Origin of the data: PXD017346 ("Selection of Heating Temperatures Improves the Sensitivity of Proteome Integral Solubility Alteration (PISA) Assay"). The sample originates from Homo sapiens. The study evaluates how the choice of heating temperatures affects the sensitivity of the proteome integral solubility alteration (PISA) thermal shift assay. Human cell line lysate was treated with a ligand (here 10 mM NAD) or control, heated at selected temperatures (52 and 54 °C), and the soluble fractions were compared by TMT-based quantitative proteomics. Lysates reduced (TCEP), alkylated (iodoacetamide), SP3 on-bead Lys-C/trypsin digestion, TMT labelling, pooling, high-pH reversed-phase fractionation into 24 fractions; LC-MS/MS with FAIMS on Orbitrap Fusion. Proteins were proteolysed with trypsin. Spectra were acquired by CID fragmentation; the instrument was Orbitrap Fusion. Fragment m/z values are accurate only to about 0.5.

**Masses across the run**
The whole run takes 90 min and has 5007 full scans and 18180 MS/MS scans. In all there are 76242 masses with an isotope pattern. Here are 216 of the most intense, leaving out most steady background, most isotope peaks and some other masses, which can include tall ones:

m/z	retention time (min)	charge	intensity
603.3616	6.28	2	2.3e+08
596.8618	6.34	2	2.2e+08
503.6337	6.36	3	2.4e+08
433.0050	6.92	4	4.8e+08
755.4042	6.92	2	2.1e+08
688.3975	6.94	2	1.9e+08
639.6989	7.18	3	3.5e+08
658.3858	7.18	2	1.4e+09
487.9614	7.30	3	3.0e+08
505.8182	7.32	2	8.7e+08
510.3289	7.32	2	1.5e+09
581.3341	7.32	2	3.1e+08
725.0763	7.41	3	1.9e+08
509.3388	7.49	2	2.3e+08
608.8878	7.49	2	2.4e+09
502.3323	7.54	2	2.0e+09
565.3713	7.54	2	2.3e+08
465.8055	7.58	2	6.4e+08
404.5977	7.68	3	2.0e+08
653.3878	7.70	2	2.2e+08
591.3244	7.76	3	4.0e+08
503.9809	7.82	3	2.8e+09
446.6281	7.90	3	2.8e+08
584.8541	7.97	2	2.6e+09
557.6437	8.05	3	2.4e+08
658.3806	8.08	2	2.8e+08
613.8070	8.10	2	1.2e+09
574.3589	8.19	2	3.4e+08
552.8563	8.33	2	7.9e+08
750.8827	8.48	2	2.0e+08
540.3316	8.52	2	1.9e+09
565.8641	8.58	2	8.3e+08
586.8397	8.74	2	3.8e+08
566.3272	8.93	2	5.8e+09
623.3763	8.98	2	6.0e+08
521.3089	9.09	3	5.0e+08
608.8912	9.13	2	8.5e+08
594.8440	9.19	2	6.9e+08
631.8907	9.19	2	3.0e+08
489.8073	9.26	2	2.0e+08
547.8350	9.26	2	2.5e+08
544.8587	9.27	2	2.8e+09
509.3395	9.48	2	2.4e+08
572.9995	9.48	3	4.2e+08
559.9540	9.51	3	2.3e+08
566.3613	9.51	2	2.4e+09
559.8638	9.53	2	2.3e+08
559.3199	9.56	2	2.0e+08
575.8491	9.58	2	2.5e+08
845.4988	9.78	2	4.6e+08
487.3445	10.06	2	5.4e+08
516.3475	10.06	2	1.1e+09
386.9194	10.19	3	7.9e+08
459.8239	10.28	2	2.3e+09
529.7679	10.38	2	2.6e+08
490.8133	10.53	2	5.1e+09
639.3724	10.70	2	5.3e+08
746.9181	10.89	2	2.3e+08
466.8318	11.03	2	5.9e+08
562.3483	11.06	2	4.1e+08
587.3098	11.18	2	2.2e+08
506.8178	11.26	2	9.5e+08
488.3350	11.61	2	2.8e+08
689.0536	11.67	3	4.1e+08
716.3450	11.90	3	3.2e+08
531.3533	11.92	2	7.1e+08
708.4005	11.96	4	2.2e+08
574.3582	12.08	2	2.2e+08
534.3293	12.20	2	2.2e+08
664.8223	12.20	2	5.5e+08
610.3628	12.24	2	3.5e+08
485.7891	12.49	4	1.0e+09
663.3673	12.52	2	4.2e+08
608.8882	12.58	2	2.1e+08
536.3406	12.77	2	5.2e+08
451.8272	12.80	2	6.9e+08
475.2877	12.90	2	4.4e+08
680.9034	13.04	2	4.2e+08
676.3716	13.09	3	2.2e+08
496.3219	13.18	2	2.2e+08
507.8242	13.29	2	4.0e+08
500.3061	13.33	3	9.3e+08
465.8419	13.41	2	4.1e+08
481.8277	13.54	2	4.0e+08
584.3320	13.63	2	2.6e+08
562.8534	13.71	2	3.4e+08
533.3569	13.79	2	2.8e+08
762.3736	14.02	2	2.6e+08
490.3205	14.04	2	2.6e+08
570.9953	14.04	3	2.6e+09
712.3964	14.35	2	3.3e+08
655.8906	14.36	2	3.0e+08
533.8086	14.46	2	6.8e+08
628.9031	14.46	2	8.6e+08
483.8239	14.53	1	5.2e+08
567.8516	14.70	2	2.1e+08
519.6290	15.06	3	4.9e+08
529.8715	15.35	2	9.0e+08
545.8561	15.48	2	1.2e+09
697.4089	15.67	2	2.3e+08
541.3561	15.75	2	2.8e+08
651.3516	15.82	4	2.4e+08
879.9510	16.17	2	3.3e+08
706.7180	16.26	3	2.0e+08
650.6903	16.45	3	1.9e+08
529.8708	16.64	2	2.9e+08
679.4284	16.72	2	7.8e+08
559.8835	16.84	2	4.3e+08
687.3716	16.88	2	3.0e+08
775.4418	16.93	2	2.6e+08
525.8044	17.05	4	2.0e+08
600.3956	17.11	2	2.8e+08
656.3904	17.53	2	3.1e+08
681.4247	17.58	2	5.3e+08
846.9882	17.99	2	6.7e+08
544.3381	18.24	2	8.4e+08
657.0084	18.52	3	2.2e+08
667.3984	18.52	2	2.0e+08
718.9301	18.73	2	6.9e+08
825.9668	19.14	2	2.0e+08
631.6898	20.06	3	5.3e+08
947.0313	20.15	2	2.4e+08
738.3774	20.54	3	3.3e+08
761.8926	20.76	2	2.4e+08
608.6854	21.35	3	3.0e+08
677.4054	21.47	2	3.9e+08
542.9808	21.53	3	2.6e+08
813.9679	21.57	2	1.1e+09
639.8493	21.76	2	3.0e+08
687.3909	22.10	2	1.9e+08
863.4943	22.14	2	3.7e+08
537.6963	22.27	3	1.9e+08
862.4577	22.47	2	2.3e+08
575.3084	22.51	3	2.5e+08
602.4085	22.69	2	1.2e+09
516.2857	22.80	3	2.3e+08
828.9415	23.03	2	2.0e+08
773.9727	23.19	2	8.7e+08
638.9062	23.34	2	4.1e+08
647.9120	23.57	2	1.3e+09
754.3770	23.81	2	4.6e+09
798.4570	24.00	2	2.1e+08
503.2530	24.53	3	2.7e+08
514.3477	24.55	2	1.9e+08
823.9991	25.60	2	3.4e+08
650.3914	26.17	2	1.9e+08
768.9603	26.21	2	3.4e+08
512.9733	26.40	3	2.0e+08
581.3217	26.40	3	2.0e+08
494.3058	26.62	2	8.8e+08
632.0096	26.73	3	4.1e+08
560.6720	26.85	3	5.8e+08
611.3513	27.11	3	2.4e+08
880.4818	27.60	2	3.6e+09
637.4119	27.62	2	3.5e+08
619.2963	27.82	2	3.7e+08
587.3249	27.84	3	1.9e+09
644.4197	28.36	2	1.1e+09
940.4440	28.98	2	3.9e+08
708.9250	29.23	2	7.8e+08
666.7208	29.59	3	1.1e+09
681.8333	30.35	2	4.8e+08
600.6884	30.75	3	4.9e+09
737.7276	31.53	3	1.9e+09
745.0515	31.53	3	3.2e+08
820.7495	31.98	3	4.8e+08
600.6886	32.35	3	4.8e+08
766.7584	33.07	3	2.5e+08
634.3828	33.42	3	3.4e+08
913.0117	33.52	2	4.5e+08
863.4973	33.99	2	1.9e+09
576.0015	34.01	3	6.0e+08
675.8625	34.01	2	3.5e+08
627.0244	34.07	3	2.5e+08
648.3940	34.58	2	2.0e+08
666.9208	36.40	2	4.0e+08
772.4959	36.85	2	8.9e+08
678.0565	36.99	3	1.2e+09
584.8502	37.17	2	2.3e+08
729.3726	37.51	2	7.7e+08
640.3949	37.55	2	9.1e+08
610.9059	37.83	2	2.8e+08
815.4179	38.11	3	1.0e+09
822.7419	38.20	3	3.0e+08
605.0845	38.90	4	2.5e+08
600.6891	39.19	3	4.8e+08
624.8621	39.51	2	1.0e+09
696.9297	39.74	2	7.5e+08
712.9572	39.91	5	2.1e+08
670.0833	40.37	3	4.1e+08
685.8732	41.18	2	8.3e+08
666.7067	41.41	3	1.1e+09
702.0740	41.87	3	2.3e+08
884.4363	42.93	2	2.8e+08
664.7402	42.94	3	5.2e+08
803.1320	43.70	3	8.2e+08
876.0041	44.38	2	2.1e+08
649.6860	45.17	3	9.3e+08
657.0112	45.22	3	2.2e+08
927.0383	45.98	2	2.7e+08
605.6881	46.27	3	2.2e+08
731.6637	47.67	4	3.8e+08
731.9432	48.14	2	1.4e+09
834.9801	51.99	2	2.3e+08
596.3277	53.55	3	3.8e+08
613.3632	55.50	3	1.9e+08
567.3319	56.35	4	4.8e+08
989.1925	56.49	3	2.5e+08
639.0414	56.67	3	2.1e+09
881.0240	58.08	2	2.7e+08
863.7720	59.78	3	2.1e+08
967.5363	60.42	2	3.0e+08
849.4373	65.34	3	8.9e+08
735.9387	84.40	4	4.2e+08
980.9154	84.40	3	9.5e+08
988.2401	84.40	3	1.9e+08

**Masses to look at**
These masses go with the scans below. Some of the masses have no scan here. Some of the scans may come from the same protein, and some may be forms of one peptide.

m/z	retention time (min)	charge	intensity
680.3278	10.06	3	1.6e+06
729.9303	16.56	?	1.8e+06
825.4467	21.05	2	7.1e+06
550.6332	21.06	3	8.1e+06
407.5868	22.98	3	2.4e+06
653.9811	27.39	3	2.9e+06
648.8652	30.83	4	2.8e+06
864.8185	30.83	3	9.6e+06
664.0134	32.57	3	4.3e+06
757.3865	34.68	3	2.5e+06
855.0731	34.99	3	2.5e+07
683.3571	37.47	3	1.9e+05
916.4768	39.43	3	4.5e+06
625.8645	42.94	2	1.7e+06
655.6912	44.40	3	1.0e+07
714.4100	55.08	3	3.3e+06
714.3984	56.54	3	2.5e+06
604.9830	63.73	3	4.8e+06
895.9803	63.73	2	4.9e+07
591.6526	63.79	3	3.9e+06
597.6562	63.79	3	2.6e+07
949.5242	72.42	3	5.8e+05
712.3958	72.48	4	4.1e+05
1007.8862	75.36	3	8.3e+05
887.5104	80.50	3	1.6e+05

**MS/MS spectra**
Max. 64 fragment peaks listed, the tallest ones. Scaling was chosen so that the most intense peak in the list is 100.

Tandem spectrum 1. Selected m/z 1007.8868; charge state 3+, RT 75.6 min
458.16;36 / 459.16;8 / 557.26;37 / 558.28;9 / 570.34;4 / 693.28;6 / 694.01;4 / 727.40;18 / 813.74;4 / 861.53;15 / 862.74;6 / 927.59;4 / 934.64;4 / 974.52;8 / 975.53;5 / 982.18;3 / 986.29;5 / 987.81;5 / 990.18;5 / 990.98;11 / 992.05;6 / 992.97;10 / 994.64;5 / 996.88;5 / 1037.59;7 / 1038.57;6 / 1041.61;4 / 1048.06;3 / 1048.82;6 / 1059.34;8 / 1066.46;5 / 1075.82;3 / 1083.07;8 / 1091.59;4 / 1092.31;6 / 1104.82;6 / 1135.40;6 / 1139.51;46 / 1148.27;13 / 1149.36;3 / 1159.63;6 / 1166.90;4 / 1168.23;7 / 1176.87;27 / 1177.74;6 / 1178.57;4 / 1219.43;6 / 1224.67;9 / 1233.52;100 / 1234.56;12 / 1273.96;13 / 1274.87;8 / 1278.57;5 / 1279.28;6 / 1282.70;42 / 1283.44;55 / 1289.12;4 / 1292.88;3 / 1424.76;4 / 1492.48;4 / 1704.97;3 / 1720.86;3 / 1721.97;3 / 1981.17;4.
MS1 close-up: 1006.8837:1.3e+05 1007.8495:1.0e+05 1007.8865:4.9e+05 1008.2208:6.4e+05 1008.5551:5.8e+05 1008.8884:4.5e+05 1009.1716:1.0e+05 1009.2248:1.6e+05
Sequence: (tmt)-FGLNTVLTTDNSDLFINSIGIVPSVR
Certainty: good
Peak assignments:
458.16 y4
557.26 y5
727.40 y7
927.59 y9
1041.61 y10
861.53 b6
974.52 b7
1720.86 b14
934.64 b15^2
990.98 b16^2
1048.06 b17^2
1091.59 b18^2
1148.27 b19^2
1176.87 b20^2
1233.52 b21^2
1282.70 b22^2
1159.63 b9-NH3
1139.51 b19-H2O^2
1273.96 b22-H2O^2
459.16 y4+i
558.28 y5+i
975.53 b7+i
1721.97 b14+i

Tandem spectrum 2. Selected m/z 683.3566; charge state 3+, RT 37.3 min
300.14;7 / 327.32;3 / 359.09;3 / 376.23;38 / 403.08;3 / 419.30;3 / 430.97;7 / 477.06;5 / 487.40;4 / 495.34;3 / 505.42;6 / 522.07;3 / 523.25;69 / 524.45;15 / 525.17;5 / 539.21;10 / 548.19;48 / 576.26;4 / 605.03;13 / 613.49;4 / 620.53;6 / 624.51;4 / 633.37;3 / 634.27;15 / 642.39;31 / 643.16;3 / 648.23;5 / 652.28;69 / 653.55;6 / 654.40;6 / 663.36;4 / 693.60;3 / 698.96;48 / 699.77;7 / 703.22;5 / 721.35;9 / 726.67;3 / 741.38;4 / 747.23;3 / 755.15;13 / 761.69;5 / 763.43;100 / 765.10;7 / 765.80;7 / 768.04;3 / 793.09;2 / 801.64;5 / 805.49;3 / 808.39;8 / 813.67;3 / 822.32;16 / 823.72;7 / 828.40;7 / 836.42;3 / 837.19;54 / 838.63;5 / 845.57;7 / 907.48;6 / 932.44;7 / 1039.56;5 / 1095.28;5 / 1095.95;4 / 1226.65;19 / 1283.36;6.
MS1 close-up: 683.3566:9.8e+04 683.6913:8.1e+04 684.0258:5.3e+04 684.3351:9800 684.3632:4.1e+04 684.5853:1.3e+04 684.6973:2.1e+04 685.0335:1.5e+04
Sequence: (tmt)-QEFSPNYMGLEFK(tmt)
Certainty: firm
Peak assignments:
376.23 y1
523.25 y2
652.28 y3
822.32 y5
634.27 b3
721.35 b4
932.44 b6
548.19 b7^2
1226.65 b8
642.39 b9^2
698.96 b10^2
763.43 b11^2
837.19 b12^2
539.21 b7-H2O^2
605.03 b8-H2O^2
524.45 y2+i

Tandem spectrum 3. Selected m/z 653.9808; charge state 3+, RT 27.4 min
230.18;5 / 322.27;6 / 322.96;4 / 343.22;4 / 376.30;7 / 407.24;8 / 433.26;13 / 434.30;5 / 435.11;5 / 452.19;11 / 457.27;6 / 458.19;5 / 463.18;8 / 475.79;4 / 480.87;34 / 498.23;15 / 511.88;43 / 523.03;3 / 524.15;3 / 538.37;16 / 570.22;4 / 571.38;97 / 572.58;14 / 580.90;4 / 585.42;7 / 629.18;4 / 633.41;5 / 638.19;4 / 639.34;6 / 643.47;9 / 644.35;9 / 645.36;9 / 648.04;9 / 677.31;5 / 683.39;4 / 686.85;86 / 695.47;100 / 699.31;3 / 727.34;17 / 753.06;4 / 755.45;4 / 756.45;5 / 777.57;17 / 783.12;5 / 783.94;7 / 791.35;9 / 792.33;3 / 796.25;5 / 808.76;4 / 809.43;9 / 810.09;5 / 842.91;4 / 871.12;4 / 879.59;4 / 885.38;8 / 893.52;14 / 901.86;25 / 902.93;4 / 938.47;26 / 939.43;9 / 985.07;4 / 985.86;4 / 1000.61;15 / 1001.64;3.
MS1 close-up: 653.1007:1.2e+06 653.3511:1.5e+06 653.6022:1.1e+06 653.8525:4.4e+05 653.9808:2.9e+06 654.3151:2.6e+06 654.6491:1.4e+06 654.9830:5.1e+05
Sequence: (tmt)-ILDQGEDFPASEMTR with a sodium ion in place of a proton (+21.982 Da); the site is not settled
Certainty: good
Peak assignments:
480.87 y8^2
538.37 y9^2
695.47 y12^2
753.06 y13^2
809.43 y14^2
343.22 b1
571.38 b3
756.45 b5
885.38 b6
1000.61 b7
777.57 b12^2
893.52 b14^2
648.04 prec-H2O^3
1001.64 b7+i

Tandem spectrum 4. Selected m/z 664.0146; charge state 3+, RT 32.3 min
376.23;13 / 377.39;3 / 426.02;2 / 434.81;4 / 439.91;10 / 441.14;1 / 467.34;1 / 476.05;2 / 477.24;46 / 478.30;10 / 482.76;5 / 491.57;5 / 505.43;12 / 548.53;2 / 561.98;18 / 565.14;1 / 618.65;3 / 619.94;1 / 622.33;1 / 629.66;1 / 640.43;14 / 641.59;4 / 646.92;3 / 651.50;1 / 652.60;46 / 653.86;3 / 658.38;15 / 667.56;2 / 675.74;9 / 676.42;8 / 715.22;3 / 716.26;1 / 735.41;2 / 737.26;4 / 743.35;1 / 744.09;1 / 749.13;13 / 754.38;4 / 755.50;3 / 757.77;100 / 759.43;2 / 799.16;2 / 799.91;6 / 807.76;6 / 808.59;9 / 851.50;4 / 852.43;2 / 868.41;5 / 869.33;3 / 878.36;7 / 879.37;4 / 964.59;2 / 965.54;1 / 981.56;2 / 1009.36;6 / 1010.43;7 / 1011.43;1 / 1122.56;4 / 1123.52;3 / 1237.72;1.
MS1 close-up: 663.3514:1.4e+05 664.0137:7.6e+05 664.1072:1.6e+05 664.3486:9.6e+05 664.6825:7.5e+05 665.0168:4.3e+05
Sequence: (tmt)-NAWNYMLNNYTK(tmt)
Certainty: firm
Peak assignments:
376.23 y1
477.24 y2
640.43 y3
754.38 y4
868.41 y5
434.81 y5^2
981.56 y6
715.22 b4
878.36 b5
439.91 b5^2
1009.36 b6
505.43 b6^2
1122.56 b7
561.98 b7^2
618.65 b8^2
675.74 b9^2
757.77 b10^2
807.76 b11^2
737.26 y4-NH3
658.38 prec-H2O^3
377.39 y1+i
478.30 y2+i
641.59 y3+i
716.26 b4+i
755.50 y4+i
869.33 y5+i
879.37 b5+i
1123.52 b7+i

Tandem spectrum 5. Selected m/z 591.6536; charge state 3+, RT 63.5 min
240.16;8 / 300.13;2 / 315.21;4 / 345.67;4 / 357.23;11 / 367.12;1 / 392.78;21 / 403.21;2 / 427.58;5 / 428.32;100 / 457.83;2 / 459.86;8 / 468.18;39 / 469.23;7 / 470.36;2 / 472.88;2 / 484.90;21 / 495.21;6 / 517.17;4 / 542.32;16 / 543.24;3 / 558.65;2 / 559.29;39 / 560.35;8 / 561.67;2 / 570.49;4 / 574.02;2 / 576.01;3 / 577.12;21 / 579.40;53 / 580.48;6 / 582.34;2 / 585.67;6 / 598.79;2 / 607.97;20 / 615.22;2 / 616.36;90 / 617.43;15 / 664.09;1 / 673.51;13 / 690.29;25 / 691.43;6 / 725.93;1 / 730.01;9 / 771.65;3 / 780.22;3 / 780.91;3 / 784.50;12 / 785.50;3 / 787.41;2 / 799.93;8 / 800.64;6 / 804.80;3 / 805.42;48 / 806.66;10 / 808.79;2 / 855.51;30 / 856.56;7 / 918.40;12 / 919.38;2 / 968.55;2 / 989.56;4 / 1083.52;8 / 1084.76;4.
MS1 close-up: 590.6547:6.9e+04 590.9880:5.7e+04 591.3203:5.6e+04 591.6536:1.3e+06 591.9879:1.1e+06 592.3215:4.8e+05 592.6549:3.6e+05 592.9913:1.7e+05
Sequence: (tmt)-MVGVPAALDMMLT(-h2o)GR
Certainty: good
Peak assignments:
315.21 y3
559.29 y5
690.29 y6
345.67 y6^2
805.42 y7
403.21 y7^2
918.40 y8
459.86 y8^2
989.56 y9
495.21 y9^2
579.40 y11^2
517.17 b3
616.36 b4
357.23 b5^2
784.50 b6
392.78 b6^2
855.51 b7
968.55 b8
484.90 b8^2
1083.52 b9
607.97 b10^2
673.51 b11^2
730.01 b12^2
799.93 b14^2
428.32 y4 or b7^2
542.32 b9^2 or y5-NH3
560.35 y5+i
617.43 b4+i
691.43 y6+i
785.50 b6+i
856.56 b7+i
919.38 y8+i

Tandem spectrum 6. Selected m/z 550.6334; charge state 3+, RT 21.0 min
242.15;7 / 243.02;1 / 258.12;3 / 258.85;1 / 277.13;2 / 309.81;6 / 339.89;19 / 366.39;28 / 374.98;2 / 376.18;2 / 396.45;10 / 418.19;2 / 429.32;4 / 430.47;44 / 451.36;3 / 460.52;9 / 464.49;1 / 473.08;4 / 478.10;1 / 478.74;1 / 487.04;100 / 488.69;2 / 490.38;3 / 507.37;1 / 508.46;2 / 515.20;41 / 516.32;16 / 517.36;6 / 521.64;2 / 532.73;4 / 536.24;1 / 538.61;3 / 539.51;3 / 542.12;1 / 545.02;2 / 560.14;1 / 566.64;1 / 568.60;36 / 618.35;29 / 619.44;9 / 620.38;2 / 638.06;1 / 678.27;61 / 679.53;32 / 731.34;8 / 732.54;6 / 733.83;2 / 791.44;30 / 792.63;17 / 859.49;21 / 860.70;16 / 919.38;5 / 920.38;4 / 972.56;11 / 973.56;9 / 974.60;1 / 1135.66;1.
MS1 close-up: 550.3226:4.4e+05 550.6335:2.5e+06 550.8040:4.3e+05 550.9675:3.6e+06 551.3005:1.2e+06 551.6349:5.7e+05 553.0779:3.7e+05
Sequence: (tmt)-PYQLQIYPNER
Certainty: firm
Peak assignments:
418.19 y3
515.20 y4
258.12 y4^2
678.27 y5
339.89 y5^2
791.44 y6
396.45 y6^2
919.38 y7
460.52 y7^2
490.38 b2
618.35 b3
731.34 b4
366.39 b4^2
859.49 b5
430.47 b5^2
972.56 b6
487.04 b6^2
568.60 b7^2
451.36 y7-H2O^2
516.32 y4+i
619.44 b3+i
792.63 y6+i
920.38 y7+i

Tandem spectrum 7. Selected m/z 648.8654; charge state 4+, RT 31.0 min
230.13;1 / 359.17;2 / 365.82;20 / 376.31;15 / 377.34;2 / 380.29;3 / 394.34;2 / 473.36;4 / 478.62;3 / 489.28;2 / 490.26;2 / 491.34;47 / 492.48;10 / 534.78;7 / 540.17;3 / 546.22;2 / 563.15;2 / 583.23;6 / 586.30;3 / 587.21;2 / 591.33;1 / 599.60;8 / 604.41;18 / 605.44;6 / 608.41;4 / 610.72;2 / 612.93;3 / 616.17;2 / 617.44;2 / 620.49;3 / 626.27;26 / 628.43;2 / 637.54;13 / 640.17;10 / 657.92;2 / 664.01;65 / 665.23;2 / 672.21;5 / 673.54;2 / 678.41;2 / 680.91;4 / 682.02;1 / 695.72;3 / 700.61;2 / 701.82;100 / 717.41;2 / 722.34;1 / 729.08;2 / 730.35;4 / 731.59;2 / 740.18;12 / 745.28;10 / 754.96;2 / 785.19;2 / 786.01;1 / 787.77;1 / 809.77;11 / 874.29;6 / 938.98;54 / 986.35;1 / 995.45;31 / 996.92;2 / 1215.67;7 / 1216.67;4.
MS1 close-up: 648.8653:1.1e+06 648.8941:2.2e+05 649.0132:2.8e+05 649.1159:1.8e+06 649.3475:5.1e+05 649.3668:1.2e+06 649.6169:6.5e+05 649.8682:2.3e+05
Sequence: (tmt)-DGK(tmt)PVIEYQEEELLDK(tmt)
Certainty: firm
Peak assignments:
376.31 y1
491.34 y2
604.41 y3
717.41 y4
380.29 b3^2
478.62 b5^2
534.78 b6^2
599.60 b7^2
680.91 b8^2
745.28 b9^2
809.77 b10^2
874.29 b11^2
938.98 b12^2
995.45 b13^2
473.36 y2-H2O
1215.67 y8-NH3
377.34 y1+i
492.48 y2+i
605.44 y3+i
1216.67 y8-NH3+i

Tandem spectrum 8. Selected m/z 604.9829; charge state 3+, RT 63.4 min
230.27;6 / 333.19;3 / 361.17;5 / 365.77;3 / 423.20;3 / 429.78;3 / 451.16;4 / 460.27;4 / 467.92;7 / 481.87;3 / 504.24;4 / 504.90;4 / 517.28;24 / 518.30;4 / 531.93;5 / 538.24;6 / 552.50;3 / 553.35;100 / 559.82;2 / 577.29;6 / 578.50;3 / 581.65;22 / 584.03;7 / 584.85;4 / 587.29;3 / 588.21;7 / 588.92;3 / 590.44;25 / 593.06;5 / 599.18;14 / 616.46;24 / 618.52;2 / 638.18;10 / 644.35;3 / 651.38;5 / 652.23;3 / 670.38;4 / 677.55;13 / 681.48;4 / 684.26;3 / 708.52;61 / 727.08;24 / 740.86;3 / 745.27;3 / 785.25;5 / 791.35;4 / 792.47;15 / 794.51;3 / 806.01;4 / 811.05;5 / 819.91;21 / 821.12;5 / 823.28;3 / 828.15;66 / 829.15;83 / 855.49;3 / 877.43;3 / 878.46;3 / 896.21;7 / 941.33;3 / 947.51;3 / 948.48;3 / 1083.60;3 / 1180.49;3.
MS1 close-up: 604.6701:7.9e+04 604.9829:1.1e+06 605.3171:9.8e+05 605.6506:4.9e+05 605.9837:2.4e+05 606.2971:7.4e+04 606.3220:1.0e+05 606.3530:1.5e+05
Sequence: unknown

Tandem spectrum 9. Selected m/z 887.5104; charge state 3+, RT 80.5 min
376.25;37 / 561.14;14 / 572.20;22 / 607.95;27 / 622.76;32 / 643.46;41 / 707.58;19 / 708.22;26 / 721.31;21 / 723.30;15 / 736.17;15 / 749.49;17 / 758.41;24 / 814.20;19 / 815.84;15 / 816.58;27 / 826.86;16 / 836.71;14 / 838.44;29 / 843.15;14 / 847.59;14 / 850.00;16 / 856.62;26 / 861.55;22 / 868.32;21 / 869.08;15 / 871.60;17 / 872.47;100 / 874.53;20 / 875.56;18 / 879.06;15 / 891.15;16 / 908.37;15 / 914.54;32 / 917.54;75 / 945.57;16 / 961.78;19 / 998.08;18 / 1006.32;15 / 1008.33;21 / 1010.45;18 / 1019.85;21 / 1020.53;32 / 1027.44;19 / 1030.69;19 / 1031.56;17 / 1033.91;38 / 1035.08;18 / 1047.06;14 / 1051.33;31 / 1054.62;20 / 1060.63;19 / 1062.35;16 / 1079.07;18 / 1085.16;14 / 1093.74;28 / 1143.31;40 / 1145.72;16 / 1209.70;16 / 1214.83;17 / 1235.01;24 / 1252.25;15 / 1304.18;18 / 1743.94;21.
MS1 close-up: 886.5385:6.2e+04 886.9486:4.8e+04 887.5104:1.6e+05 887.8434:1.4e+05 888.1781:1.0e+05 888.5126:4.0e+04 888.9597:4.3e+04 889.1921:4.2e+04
Sequence: (tmt)-ALEGTLSELAAETDLPVVFVK(tmt)
Certainty: good
Peak assignments:
376.25 y1
721.31 y4
917.54 y6
1030.69 y7
1145.72 y8
1214.83 b10
607.95 b10^2
643.46 b11^2
708.22 b12^2
758.41 b13^2
1743.94 b15
872.47 b15^2
1020.53 b18^2
1093.74 b19^2
1143.31 b20^2
871.60 y14-H2O^2
749.49 b13-H2O^2
961.78 b17-H2O^2
815.84 b14^2 or y13^2

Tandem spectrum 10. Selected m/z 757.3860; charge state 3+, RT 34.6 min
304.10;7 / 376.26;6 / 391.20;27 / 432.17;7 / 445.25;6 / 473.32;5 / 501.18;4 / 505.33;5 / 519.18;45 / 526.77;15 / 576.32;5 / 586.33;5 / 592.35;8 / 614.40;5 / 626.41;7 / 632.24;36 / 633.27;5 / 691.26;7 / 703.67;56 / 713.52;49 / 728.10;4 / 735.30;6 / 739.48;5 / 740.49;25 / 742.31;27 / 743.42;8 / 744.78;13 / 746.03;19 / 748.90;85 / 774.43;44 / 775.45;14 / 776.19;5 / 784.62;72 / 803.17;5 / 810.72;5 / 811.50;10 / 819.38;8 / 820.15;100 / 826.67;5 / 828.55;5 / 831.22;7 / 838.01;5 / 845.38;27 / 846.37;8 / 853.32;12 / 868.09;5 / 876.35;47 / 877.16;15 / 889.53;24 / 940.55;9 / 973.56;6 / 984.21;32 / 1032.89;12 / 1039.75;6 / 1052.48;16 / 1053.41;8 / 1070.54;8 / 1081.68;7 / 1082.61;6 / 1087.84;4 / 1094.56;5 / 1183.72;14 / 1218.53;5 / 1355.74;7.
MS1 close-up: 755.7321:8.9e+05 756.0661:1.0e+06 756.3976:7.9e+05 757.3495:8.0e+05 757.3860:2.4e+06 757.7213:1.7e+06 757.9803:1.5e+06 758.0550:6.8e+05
Sequence: (tmt)-NEIGVFYMNQAAALQSER
Certainty: firm
Peak assignments:
304.10 y2
391.20 y3
519.18 y4
632.24 y5
774.43 y7
845.38 y8
973.56 y9
1218.53 y11
691.26 y12^2
473.32 b2
586.33 b3
742.31 b5
889.53 b6
1052.48 b7
526.77 b7^2
1183.72 b8
713.52 b10^2
748.90 b11^2
784.62 b12^2
820.15 b13^2
876.35 b14^2
940.55 b15^2
984.21 b16^2
501.18 y4-H2O
614.40 y5-H2O
1070.54 y10-NH3
633.27 y5+i
743.42 b5+i
775.45 y7+i
846.37 y8+i
1053.41 b7+i

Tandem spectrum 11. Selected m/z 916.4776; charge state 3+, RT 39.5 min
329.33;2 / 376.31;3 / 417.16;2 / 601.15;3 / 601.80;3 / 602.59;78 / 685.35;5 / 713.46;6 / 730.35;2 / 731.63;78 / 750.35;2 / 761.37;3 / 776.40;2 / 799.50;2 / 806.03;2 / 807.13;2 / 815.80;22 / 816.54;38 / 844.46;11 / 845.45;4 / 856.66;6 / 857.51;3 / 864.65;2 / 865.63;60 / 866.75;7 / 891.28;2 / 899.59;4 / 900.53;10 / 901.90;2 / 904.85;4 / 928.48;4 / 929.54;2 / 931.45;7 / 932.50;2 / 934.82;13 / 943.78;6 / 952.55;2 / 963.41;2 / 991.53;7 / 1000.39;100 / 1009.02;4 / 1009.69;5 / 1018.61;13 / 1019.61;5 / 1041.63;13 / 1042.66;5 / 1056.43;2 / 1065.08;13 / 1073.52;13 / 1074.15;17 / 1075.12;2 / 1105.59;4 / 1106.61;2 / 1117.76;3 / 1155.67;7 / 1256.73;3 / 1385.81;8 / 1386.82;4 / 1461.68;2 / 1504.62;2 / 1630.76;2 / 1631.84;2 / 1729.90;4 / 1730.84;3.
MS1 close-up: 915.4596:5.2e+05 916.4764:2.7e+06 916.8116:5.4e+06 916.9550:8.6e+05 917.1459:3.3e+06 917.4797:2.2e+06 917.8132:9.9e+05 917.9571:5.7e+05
Sequence: (tmt)-IADGVNEINTENMVSSIEPEK(tmt)
Certainty: firm
Peak assignments:
376.31 y1
602.59 y3
731.63 y4
844.46 y5
931.45 y6
1018.61 y7
1117.76 y8
685.35 b5
799.50 b6
928.48 b7
1041.63 b8
1155.67 b9
1256.73 b10
1385.81 b11
1630.76 b13
815.80 b13^2
1729.90 b14
865.63 b14^2
1009.02 b17^2
1073.52 b18^2
713.46 y4-H2O
856.66 b14-H2O^2
1000.39 b17-H2O^2
845.45 y5+i
929.54 b7+i
932.50 y6+i
1019.61 y7+i
1042.66 b8+i
1386.82 b11+i
1631.84 b13+i
1730.84 b14+i

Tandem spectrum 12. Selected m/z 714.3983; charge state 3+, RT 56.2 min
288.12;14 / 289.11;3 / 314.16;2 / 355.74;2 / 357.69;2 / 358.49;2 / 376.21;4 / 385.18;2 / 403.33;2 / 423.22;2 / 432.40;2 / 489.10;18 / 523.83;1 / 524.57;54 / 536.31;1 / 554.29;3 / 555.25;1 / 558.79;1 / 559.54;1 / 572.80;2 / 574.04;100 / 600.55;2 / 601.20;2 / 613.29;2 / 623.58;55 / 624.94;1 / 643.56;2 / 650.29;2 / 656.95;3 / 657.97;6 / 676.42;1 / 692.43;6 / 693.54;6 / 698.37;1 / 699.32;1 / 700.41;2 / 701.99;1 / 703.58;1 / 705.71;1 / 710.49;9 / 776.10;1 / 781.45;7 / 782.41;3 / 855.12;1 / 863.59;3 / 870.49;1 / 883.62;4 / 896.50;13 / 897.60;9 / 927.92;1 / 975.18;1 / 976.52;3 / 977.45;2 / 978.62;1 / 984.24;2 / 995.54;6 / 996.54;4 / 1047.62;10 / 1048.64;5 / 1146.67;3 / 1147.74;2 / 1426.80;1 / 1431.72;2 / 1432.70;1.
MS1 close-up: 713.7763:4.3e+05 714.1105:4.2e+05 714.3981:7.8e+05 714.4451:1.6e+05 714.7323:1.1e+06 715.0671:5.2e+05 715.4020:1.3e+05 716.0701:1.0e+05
Sequence: (tmt)-NINEYLAVVDAPPLDLR
Certainty: firm
Peak assignments:
288.12 y2
403.33 y3
613.29 y5
710.49 y6
781.45 y7
896.50 y8
995.54 y9
700.41 b4
863.59 b5
976.52 b6
1047.62 b7
524.57 b7^2
1146.67 b8
574.04 b8^2
623.58 b9^2
984.24 b16^2
385.18 y3-H2O
692.43 y6-H2O
554.29 b3-NH3
489.10 b6^2 or y9-H2O^2
555.25 b3-NH3+i
782.41 y7+i
897.60 y8+i
977.45 b6+i
996.54 y9+i
1048.64 b7+i
1147.74 b8+i

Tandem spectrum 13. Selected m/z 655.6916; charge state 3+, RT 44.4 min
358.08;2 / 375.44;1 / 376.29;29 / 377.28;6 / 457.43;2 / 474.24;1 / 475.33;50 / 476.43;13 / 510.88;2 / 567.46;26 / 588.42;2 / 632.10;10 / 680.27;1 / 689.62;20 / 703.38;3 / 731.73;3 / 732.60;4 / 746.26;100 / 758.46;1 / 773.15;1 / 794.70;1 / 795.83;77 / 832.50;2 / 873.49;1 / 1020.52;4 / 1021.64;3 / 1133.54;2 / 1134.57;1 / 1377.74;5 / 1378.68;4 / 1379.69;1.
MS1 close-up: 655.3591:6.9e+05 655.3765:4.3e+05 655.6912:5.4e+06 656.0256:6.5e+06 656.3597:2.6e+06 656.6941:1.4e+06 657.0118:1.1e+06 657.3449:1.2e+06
Sequence: (tmt)-PSNTEDFIEDIVK(tmt)
Certainty: firm
Peak assignments:
376.29 y1
475.33 y2
588.42 y3
703.38 y4
832.50 y5
758.46 b5
873.49 b6
1020.52 b7
510.88 b7^2
1133.54 b8
567.46 b8^2
632.10 b9^2
1377.74 b10
689.62 b10^2
746.26 b11^2
795.83 b12^2
457.43 y2-H2O
377.28 y1+i
476.43 y2+i
1021.64 b7+i
1134.57 b8+i
1378.68 b10+i

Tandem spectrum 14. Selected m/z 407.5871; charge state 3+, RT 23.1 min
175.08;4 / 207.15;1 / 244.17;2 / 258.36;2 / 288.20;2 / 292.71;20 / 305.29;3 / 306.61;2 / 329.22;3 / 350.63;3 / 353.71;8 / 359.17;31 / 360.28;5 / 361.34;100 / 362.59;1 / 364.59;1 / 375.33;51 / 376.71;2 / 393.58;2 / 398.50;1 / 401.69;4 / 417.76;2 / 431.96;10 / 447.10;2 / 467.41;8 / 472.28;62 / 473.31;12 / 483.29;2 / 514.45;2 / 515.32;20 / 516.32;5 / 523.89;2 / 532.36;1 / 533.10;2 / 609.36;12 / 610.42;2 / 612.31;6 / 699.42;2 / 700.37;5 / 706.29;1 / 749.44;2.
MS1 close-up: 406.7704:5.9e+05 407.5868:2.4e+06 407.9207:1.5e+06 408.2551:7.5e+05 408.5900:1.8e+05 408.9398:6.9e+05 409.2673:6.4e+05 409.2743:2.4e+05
Sequence: (tmt)-VWPHLALR
Certainty: firm
Peak assignments:
175.08 y1
288.20 y2
359.17 y3
472.28 y4
609.36 y5
305.29 y5^2
353.71 y6^2
329.22 b1
515.32 b2
612.31 b3
749.44 b4
375.33 b4^2
431.96 b5^2
467.41 b6^2
523.89 b7^2
401.69 prec-H2O^3
360.28 y3+i
473.31 y4+i
516.32 b2+i
610.42 y5+i

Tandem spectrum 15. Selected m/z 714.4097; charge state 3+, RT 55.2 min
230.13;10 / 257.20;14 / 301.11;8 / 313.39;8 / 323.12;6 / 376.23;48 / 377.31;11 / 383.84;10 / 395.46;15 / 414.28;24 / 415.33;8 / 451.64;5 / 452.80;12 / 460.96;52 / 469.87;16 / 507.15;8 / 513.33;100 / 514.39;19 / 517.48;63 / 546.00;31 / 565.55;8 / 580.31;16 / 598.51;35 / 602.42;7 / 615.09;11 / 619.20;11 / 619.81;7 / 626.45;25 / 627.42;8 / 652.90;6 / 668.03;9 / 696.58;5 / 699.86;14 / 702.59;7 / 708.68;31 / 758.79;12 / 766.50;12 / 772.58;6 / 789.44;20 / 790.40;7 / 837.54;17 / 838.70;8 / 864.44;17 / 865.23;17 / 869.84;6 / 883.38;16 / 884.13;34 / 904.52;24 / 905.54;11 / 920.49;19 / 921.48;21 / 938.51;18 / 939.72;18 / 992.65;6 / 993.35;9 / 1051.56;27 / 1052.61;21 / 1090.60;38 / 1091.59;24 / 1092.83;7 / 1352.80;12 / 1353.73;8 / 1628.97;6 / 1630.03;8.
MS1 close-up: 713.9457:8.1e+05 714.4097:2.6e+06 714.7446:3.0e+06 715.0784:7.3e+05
Sequence: (tmt)-ALPSPAATIWDYIHK(tmt)
Certainty: firm
Peak assignments:
376.23 y1
513.33 y2
257.20 y2^2
626.45 y3
789.44 y4
395.46 y4^2
904.52 y5
452.80 y5^2
1090.60 y6
546.00 y6^2
602.42 y7^2
652.90 y8^2
864.44 y13^2
921.48 y14^2
301.11 b1
414.28 b2
598.51 b4
766.50 b6
383.84 b6^2
837.54 b7
938.51 b8
469.87 b8^2
1051.56 b9
619.20 b10^2
1352.80 b11
758.79 b12^2
1628.97 b13
883.38 b14^2
580.31 b4-H2O
920.49 b8-H2O
460.96 b8-H2O^2
517.48 b9-H2O^2
668.03 b11-H2O^2
708.68 prec-H2O^3
377.31 y1+i
415.33 b2+i
514.39 y2+i
627.42 y3+i
790.40 y4+i
838.70 b7+i
905.54 y5+i
1052.61 b9+i
1091.59 y6+i
1353.73 b11+i

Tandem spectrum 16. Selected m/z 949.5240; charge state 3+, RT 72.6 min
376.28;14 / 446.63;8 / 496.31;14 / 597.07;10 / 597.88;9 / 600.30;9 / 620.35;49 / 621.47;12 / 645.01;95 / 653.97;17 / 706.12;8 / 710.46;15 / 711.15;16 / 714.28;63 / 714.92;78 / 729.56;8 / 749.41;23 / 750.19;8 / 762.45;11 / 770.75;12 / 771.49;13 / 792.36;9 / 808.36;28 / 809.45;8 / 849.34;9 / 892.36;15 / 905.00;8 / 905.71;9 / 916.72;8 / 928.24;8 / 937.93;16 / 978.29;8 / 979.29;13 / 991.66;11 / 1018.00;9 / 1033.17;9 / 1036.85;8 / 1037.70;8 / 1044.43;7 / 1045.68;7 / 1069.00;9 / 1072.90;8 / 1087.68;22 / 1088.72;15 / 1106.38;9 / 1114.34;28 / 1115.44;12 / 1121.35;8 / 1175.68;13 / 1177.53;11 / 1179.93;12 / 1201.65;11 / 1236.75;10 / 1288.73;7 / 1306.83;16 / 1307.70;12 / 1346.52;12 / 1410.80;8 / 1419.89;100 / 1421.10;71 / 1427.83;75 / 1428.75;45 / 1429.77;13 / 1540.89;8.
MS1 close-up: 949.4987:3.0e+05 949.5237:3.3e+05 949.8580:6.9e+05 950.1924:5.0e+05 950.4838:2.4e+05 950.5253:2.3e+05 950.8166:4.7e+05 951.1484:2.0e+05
Sequence: (tmt)-SLAVEYVDSLLPENPLQEPFK(tmt)
Certainty: firm
Peak assignments:
376.28 y1
620.35 y3
749.41 y4
1087.68 y7
1201.65 y8
1427.83 y10
714.28 y10^2
1540.89 y11
978.29 y15^2
600.30 b4
729.56 b5
892.36 b6
991.66 b7
1306.83 b10
653.97 b10^2
1419.89 b11
710.46 b11^2
1114.34 b18^2
1410.80 y10-NH3
1175.68 b9-H2O
1288.73 b10-H2O
645.01 b10-H2O^2
621.47 y3+i
1088.72 y7+i
1307.70 b10+i
1428.75 y10+i

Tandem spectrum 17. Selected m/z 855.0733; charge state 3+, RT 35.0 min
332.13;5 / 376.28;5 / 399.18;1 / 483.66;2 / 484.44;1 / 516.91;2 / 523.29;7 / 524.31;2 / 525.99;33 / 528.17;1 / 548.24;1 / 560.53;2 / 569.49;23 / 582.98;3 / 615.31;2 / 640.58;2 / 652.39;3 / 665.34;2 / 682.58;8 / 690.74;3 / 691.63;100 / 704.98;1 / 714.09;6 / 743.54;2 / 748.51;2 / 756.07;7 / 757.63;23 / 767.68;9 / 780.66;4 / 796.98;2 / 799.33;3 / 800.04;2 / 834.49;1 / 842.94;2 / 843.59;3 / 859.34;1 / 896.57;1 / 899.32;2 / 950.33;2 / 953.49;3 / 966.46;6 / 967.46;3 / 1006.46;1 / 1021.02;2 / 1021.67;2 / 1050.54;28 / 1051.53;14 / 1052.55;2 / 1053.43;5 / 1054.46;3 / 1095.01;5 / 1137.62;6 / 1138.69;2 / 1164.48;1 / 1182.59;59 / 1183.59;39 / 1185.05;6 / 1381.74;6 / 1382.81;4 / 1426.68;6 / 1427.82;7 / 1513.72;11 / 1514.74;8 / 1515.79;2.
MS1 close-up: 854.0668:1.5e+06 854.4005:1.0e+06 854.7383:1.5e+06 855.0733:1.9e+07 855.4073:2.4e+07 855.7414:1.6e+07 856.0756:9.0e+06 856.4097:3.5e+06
Sequence: (tmt)-SQGYDWSEPFSPGEDEFK(tmt)
Certainty: firm
Peak assignments:
376.28 y1
523.29 y2
652.39 y3
953.49 y6
1050.54 y7
525.99 y7^2
1137.62 y8
569.49 y8^2
1381.74 y10
691.63 y10^2
756.07 y11^2
799.33 y12^2
665.34 b4
966.46 b6
1053.43 b7
1182.59 b8
1426.68 b10
714.09 b10^2
1513.72 b11
757.63 b11^2
682.58 y10-H2O^2
748.51 b11-H2O^2
524.31 y2+i
967.46 b6+i
1051.53 y7+i
1054.46 b7+i
1138.69 y8+i
1183.59 b8+i
1382.81 y10+i
1427.82 b10+i
1514.74 b11+i

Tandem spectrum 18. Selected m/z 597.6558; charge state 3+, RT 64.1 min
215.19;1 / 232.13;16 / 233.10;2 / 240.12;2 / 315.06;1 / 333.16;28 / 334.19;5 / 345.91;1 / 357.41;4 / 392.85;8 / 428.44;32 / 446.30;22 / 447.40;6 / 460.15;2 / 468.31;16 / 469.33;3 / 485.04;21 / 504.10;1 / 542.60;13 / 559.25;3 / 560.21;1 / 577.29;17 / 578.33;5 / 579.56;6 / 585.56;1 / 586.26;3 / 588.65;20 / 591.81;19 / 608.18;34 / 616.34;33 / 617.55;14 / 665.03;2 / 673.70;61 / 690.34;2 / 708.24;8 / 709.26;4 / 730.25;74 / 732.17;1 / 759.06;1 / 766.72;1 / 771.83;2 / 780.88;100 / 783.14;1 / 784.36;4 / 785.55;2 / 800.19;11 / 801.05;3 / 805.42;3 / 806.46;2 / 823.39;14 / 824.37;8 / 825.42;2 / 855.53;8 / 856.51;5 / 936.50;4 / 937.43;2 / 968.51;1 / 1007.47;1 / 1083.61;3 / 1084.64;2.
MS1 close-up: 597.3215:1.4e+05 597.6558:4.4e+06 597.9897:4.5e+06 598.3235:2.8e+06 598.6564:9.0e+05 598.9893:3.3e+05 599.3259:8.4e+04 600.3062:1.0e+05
Compared with scan 5, this peptide measures about 18.01 Da heavier. The peaks in common include that scan's b6, b6^2, b7, b8^2, b9, b10^2, b11^2 and b12^2. Shifted by that mass: that scan's y3 to 333.16, y5 to 577.29, y6 to 708.24, y7 to 823.39, y8 to 936.50.
Sequence: (tmt)-MVGVPAALDMMLTGR
Certainty: firm
Peak assignments:
232.13 y2
333.16 y3
446.30 y4
577.29 y5
708.24 y6
823.39 y7
936.50 y8
1007.47 y9
588.65 y11^2
616.34 b4
784.36 b6
392.85 b6^2
855.53 b7
428.44 b7^2
485.04 b8^2
1083.61 b9
542.60 b9^2
608.18 b10^2
673.70 b11^2
730.25 b12^2
780.88 b13^2
559.25 y5-H2O
805.42 y7-H2O
800.19 b14-H2O^2
591.81 prec-H2O^3
447.40 y4+i
560.21 y5-H2O+i
578.33 y5+i
709.26 y6+i
785.55 b6+i
824.37 y7+i
856.51 b7+i
937.43 y8+i
1084.64 b9+i

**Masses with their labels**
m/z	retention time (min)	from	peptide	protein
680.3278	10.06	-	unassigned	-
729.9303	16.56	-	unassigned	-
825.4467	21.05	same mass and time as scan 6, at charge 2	(tmt)-PYQLQIYPNER	DPP9
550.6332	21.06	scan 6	(tmt)-PYQLQIYPNER	DPP9
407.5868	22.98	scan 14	(tmt)-VWPHLALR	FOXRED1
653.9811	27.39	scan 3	(tmt)-ILDQGEDFPASEMTR + a sodium ion in place of a proton (+21.982 Da) (site open)	ERP29
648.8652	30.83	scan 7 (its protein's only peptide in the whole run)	(tmt)-DGK(tmt)PVIEYQEEELLDK(tmt)	CCZ1 (rests on one peptide)
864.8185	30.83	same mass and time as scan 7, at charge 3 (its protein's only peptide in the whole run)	(tmt)-DGK(tmt)PVIEYQEEELLDK(tmt)	CCZ1 (rests on one peptide)
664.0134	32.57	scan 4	(tmt)-NAWNYMLNNYTK(tmt)	MSMO1
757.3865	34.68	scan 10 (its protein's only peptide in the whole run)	(tmt)-NEIGVFYMNQAAALQSER	EDRF1 (rests on one peptide)
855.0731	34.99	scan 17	(tmt)-SQGYDWSEPFSPGEDEFK(tmt)	DPP9
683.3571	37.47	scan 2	(tmt)-QEFSPNYMGLEFK(tmt)	EFNB1
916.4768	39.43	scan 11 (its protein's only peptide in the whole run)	(tmt)-IADGVNEINTENMVSSIEPEK(tmt)	PTPN12 (rests on one peptide)
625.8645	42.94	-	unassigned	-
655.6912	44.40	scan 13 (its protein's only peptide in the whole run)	(tmt)-PSNTEDFIEDIVK(tmt)	RECQL (rests on one peptide)
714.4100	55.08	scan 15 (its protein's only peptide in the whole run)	(tmt)-ALPSPAATIWDYIHK(tmt)	MACC1 (rests on one peptide)
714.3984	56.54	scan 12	(tmt)-NINEYLAVVDAPPLDLR	FOXRED1
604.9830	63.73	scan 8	unassigned	-
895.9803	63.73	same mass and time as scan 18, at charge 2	(tmt)-MVGVPAALDMMLTGR	HADHA
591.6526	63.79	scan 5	(tmt)-MVGVPAALDMMLT(-h2o)GR	HADHA
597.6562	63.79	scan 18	(tmt)-MVGVPAALDMMLTGR	HADHA
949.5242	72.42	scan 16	(tmt)-SLAVEYVDSLLPENPLQEPFK(tmt)	MSMO1
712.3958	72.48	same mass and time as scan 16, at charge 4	(tmt)-SLAVEYVDSLLPENPLQEPFK(tmt)	MSMO1
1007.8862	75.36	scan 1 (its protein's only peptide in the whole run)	(tmt)-FGLNTVLTTDNSDLFINSIGIVPSVR	PCYOX1 (rests on one peptide)
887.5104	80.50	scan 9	(tmt)-ALEGTLSELAAETDLPVVFVK(tmt)	TXNRD1

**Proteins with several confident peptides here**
- Scans 4 and 16: 2 peptides of Methylsterol monooxygenase 1 (MSMO1, Q15800). These scans cover residues 14-46 of its 293 residues.
- Scans 6 and 17: 2 peptides of Dipeptidyl peptidase 9 (DPP9, Q86TI2). These scans cover residues 463-480 and 829-839 of its 863 residues.
- Scans 12 and 14: 2 peptides of FAD-dependent oxidoreductase domain-containing protein 1 (FOXRED1, Q96CU9). These scans cover residues 137-153 and 387-394 of its 486 residues.